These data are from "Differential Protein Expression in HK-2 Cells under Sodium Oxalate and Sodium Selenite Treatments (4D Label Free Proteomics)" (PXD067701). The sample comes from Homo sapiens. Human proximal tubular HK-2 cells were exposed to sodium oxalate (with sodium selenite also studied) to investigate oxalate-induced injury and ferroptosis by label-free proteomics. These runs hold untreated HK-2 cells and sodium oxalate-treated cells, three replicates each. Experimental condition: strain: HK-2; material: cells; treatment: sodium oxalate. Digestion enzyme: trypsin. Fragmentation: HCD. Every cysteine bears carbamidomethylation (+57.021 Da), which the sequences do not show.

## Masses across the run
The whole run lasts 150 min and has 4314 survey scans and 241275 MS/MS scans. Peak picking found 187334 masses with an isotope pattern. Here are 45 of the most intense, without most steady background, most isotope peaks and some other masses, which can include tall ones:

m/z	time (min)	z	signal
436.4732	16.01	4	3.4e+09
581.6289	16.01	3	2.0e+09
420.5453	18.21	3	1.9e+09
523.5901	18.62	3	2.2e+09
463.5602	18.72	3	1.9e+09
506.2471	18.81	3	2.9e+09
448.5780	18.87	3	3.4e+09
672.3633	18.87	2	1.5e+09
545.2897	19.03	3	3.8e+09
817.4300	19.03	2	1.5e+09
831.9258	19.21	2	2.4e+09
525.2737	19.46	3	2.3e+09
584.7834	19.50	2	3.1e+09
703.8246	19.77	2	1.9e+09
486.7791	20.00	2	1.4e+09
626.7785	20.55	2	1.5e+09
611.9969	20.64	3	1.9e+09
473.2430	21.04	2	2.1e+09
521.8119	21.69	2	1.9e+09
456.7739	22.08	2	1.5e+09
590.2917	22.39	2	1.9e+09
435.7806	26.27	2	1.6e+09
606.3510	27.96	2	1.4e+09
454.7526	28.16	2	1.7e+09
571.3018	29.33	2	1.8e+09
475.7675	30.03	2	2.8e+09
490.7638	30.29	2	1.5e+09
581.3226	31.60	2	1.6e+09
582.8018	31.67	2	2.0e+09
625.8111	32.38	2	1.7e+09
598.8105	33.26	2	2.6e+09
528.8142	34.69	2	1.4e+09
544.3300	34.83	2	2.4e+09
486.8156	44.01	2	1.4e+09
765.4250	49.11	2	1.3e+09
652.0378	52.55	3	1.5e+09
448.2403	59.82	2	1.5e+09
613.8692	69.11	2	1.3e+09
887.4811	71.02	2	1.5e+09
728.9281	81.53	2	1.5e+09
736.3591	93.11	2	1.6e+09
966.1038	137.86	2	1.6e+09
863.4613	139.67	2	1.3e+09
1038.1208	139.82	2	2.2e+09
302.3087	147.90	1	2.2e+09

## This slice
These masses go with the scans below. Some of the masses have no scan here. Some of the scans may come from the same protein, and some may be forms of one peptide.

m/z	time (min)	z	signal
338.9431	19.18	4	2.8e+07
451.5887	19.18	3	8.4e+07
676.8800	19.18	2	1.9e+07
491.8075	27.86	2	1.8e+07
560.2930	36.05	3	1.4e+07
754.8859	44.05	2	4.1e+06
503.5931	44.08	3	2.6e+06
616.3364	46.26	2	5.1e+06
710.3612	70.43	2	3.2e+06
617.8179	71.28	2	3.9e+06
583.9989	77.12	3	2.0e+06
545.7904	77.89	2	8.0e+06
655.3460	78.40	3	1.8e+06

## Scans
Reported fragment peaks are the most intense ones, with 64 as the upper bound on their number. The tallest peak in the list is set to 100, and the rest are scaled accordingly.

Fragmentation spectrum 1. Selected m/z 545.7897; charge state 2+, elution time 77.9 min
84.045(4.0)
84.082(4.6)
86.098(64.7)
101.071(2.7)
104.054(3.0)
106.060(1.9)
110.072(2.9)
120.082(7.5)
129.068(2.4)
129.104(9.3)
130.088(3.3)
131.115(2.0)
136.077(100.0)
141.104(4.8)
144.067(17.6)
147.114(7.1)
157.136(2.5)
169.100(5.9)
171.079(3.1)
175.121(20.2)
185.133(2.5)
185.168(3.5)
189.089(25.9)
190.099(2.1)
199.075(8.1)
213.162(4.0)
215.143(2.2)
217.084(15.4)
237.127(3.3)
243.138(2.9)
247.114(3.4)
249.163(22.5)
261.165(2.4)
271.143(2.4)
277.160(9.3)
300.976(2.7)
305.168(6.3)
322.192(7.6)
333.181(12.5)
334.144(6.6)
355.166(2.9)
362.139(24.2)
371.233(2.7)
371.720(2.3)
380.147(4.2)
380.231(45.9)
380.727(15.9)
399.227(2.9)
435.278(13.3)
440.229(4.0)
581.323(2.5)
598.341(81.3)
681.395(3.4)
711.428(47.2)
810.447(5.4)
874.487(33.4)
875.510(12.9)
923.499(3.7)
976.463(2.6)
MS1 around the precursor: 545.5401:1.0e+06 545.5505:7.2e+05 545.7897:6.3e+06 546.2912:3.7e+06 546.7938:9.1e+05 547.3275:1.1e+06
Putative IDs:
- DTYIYIFR [99%]
Interpreted peaks:
86.098	imm(L/I)
120.082	imm(F)
136.077	imm(Y)
175.121	y1
189.089	a2
199.075	b2-18
217.084	b2
249.163	YI-28 internal
261.165	IF internal
277.160	YI internal
305.168	y2-17
322.192	y2
362.139	b3-18
380.147	b3
435.278	y3
598.341	y4
711.428	y5
874.487	y6

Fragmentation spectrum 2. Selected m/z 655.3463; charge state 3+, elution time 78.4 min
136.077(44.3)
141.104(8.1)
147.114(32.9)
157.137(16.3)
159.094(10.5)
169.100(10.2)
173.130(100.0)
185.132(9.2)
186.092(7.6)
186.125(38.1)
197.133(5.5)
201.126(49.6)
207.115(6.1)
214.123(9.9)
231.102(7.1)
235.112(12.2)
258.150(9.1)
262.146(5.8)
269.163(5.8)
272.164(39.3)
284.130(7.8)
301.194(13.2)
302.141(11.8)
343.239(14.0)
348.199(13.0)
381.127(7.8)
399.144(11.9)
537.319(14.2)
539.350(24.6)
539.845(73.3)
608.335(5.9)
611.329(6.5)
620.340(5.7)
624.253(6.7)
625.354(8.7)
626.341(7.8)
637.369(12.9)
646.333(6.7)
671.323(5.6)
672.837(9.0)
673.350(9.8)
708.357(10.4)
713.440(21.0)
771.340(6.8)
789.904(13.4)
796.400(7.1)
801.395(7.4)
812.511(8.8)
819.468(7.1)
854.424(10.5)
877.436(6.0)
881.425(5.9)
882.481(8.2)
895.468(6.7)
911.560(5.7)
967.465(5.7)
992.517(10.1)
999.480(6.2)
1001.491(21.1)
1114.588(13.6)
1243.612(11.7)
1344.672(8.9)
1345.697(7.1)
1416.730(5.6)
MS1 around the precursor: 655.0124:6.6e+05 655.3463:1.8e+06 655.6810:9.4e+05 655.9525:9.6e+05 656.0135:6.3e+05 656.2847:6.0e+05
Putative IDs:
- KEQTLISM[+15.9949]PYHVCTLK [75%]
Interpreted peaks:
136.077	imm(Y)
147.114	y1
258.150	b2
343.239	y3-18
620.340	y5
672.837	b11(2+)
789.904	y13(2+)
1344.672	b11

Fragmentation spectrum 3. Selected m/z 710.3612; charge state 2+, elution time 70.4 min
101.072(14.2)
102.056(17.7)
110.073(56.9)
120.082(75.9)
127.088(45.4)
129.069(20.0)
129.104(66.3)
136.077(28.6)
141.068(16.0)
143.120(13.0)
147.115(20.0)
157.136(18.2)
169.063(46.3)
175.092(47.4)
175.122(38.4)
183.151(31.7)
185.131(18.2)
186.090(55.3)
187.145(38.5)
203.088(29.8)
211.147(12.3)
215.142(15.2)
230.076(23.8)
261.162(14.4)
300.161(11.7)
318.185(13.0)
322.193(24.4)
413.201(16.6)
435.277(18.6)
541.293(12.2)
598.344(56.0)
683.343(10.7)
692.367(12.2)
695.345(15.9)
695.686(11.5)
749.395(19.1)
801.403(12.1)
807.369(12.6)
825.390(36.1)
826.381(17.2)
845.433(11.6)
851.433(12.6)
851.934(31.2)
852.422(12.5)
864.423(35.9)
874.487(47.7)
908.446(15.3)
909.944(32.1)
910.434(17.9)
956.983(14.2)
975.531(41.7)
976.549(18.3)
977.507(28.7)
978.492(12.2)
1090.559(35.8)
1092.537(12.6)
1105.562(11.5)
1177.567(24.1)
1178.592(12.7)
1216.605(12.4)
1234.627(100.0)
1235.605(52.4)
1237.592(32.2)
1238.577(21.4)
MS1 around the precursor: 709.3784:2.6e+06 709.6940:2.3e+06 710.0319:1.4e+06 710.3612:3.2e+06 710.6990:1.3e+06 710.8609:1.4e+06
Compared with scan 1, the neutral mass is about 329.14 Da heavier. The peaks in common include that scan's y1, y2, y3, y4 and y6.
Putative IDs:
- GQGSDTYIYIFR [99%]
Interpreted peaks:
101.072	imm(Q)
120.082	imm(F)
136.077	imm(Y)
169.063	b2-17
175.122	y1
186.090	b2
322.193	y2
435.277	y3
598.344	y4
874.487	y6
975.531	y7
1090.559	y8
1177.567	y9
1216.605	y10-18
1234.627	y10

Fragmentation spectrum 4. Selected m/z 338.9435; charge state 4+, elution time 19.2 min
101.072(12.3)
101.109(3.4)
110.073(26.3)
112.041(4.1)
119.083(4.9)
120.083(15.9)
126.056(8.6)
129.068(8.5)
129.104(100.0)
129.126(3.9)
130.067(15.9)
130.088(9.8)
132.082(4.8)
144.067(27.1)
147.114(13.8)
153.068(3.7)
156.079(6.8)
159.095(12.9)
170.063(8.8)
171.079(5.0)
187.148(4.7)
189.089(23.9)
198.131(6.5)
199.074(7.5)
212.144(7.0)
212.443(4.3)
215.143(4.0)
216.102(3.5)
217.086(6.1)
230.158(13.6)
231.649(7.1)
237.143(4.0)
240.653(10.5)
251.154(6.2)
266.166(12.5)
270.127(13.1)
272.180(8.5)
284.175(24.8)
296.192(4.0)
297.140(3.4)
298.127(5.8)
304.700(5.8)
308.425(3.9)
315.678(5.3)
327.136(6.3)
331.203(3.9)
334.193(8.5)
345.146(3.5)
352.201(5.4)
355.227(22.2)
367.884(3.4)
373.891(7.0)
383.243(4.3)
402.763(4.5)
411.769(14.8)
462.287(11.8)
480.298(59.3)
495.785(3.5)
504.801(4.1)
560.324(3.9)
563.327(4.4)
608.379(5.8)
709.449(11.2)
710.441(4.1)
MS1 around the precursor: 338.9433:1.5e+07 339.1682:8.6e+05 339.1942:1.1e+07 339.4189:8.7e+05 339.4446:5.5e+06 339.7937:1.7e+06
Putative IDs:
- DTQWITKPVHK [99%]
Interpreted peaks:
101.072	imm(Q)
101.109	imm(K)
110.073	imm(H)
129.104	y1-18
130.088	y1-17
147.114	y1
159.095	imm(W)
189.089	a2
199.074	b2-18
215.143	IT internal
217.086	b2
240.653	y4(2+)
266.166	y2-18
284.175	y2
296.192	y5-17(2+)
304.700	y5(2+)
327.136	b3-18
334.193	PVH internal
345.146	b3
355.227	y6(2+)
383.243	y3
402.763	y7-18(2+)
411.769	y7(2+)
462.287	y4-18
480.298	y4
504.801	y8(2+)
560.324	y9-17(2+)
709.449	y6

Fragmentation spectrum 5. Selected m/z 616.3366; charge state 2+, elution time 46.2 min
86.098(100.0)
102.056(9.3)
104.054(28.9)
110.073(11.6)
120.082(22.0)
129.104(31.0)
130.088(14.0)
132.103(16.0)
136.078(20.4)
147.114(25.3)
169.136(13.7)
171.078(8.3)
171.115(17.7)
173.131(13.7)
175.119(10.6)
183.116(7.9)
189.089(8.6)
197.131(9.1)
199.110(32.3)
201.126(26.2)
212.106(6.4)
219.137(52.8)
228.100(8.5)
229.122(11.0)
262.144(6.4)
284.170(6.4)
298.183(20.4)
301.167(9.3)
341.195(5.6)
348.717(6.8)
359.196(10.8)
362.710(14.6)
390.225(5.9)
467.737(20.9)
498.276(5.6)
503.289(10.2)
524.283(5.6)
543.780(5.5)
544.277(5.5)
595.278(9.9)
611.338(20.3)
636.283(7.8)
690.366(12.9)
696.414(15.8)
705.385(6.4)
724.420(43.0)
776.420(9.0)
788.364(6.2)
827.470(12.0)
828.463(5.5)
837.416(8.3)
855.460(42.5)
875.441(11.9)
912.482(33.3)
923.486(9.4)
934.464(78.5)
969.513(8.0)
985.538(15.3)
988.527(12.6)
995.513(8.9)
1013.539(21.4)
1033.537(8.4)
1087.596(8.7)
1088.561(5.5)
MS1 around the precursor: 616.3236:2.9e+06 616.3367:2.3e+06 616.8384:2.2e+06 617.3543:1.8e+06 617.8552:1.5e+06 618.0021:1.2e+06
Putative IDs:
- SGRPVNLMGTSL [99%]
Interpreted peaks:
86.098	imm(L/I)
104.054	imm(M)
132.103	y1
169.136	PV-28 internal
171.078	TS-18 internal
189.089	TS internal
197.131	PV internal
201.126	y2-18
219.137	y2
301.167	b3
359.196	y4-18
362.710	b7(2+)
611.338	b6
724.420	b7
827.470	a8
855.460	b8
912.482	b9
985.538	a10
995.513	b10-18
1013.539	b10
1087.596	y10

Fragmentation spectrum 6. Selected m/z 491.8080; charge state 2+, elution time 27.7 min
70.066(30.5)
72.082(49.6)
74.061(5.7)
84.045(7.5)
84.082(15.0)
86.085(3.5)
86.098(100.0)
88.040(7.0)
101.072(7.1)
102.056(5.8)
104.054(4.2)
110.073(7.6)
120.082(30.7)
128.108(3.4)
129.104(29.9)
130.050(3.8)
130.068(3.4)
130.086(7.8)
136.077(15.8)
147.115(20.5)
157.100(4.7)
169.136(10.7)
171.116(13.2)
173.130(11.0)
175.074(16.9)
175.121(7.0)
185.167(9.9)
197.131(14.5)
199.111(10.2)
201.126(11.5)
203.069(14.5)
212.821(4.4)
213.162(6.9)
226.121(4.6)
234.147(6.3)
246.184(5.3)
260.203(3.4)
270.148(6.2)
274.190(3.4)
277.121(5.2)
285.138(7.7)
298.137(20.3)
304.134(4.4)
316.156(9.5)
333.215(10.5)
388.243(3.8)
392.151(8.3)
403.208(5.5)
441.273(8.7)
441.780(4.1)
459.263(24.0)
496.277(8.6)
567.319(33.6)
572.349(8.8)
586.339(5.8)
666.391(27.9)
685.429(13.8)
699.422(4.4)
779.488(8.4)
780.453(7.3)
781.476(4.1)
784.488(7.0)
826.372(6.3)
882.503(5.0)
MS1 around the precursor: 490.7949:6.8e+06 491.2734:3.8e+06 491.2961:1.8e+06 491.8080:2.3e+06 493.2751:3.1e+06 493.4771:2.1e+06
Putative IDs:
- TPVLLPQSK [99%]
Interpreted peaks:
70.066	imm(P)
72.082	imm(V)
74.061	a1
84.045	imm(Q-17)
84.082	imm(K-17)
86.098	imm(L/I)
101.072	imm(Q)
129.104	y1-18
130.086	y1-17
147.115	y1
171.116	a2
199.111	b2
234.147	y2
441.273	y8(2+)
459.263	y4
572.349	y5
685.429	y6
784.488	y7

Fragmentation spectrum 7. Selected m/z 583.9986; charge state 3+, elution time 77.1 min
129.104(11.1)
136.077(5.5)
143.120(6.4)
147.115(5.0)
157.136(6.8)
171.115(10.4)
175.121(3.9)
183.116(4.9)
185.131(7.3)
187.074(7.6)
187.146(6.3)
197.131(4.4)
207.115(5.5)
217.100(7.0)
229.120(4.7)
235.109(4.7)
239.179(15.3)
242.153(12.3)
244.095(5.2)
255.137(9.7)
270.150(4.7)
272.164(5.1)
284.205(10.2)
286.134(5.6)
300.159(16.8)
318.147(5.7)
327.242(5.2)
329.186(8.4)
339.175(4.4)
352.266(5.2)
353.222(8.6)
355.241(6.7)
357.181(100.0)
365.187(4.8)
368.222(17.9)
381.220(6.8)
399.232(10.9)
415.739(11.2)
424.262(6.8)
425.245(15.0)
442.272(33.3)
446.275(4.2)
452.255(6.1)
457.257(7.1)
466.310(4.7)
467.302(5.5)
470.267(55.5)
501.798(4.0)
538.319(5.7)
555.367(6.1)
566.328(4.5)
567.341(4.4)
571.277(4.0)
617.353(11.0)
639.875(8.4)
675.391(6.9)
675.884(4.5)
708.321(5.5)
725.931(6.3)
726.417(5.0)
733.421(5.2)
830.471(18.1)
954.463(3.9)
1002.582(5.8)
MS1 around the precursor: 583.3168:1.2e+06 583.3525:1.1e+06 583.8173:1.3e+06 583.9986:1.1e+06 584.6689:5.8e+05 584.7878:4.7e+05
Putative IDs:
- EGITALYSGLKPTMIR [75%]
Interpreted peaks:
136.077	imm(Y)
175.121	y1
187.074	b2
272.164	a3
300.159	b3
501.798	y9(2+)
617.353	y5
639.875	y11(2+)
675.391	y12(2+)
1002.582	y9

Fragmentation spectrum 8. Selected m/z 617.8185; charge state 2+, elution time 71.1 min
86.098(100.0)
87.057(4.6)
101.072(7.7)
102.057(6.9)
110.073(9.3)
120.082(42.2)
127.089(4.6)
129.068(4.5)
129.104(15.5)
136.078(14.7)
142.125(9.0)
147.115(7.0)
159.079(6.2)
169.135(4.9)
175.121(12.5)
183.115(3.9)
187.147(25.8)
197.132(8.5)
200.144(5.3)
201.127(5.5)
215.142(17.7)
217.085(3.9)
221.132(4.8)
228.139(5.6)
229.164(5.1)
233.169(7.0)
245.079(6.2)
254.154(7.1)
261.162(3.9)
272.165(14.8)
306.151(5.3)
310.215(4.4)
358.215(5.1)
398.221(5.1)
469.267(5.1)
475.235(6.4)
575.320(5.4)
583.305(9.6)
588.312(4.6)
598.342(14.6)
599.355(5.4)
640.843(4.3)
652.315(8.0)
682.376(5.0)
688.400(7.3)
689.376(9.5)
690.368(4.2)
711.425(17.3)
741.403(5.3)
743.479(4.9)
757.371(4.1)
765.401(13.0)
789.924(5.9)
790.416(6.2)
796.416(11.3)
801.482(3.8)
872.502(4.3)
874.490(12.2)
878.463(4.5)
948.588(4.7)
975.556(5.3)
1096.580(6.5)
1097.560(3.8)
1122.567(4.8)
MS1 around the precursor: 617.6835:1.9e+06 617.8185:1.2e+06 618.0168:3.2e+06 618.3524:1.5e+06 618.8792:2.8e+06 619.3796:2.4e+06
Relative to scan 1, the neutral mass is about 144.06 Da heavier. Recurring here: scan 1's y1, y4, y5 and y6.
Putative IDs:
- GSDTYIYIFR [65%]
Interpreted peaks:
86.098	imm(L/I)
120.082	imm(F)
136.078	imm(Y)
175.121	y1
598.342	y4
711.425	y5
874.490	y6

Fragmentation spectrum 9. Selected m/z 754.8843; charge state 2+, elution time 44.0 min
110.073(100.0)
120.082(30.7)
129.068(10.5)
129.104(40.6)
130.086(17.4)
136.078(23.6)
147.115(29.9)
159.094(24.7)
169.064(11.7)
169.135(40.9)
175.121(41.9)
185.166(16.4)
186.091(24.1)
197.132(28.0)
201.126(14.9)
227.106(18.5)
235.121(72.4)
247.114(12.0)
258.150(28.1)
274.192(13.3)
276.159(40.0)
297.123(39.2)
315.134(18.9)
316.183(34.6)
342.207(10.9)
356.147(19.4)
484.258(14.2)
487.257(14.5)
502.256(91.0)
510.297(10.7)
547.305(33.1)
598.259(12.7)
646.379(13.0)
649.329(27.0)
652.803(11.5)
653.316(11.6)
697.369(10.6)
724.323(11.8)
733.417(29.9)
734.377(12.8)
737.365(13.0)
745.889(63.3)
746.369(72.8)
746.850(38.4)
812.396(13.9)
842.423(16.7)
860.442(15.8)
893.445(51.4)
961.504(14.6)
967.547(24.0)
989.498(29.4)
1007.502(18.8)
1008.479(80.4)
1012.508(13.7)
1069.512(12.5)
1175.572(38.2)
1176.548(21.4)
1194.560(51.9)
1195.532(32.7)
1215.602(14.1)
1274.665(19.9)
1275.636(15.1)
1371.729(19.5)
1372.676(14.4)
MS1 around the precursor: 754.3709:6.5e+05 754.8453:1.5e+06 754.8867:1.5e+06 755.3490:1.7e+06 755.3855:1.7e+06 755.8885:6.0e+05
Putative IDs:
- HPVYSLYFPEEK [99%]
Interpreted peaks:
110.073	imm(H)
120.082	imm(F)
129.104	y1-18
130.086	y1-17
136.078	imm(Y)
147.115	y1
235.121	b2
258.150	y2-18
276.159	y2
316.183	b3-18
356.147	PEE internal
502.256	y4
649.329	y5
697.369	b6
745.889	prec-18(2+)
746.369	prec-17(2+)
812.396	y6
842.423	b7-18
860.442	b7
989.498	b8-18
1007.502	b8
1012.508	y8
1175.572	y9
1215.602	b10-18
1274.665	y10

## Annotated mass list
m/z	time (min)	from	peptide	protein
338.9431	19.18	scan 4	DTQWITKPVHK	RPL15
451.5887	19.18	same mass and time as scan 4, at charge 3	DTQWITKPVHK	RPL15
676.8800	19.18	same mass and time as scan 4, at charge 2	DTQWITKPVHK	RPL15
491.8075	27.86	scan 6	TPVLLPQSK	SEC63
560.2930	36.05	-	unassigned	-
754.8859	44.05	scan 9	HPVYSLYFPEEK	SEC63
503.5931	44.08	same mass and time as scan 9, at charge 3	HPVYSLYFPEEK	SEC63
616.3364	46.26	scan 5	SGRPVNLMGTSL	CDK5RAP3
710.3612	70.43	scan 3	GQGSDTYIYIFR	M6PR
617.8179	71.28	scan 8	GSDTYIYIFR (uncertain)	M6PR, if the peptide is right
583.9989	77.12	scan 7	EGITALYSGLKPTMIR (uncertain)	SLC25A15, if the peptide is right
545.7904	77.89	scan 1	DTYIYIFR	M6PR
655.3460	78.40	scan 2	KEQTLISM[+15.9949]PYHVCTLK (uncertain)	SEC63, if the peptide is right

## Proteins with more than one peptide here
- Scans 1 and 3: 2 peptides of Cation-dependent mannose-6-phosphate receptor (M6PR, P20645). These scans cover residues 65-76 of its 277 residues. Scan 8 may belong here too.
- Scans 6 and 9: 2 peptides of Translocation protein SEC63 homolog (SEC63, Q9UGP8). These scans cover residues 537-545 and 636-647 of its 760 residues. Scan 2 may belong here too.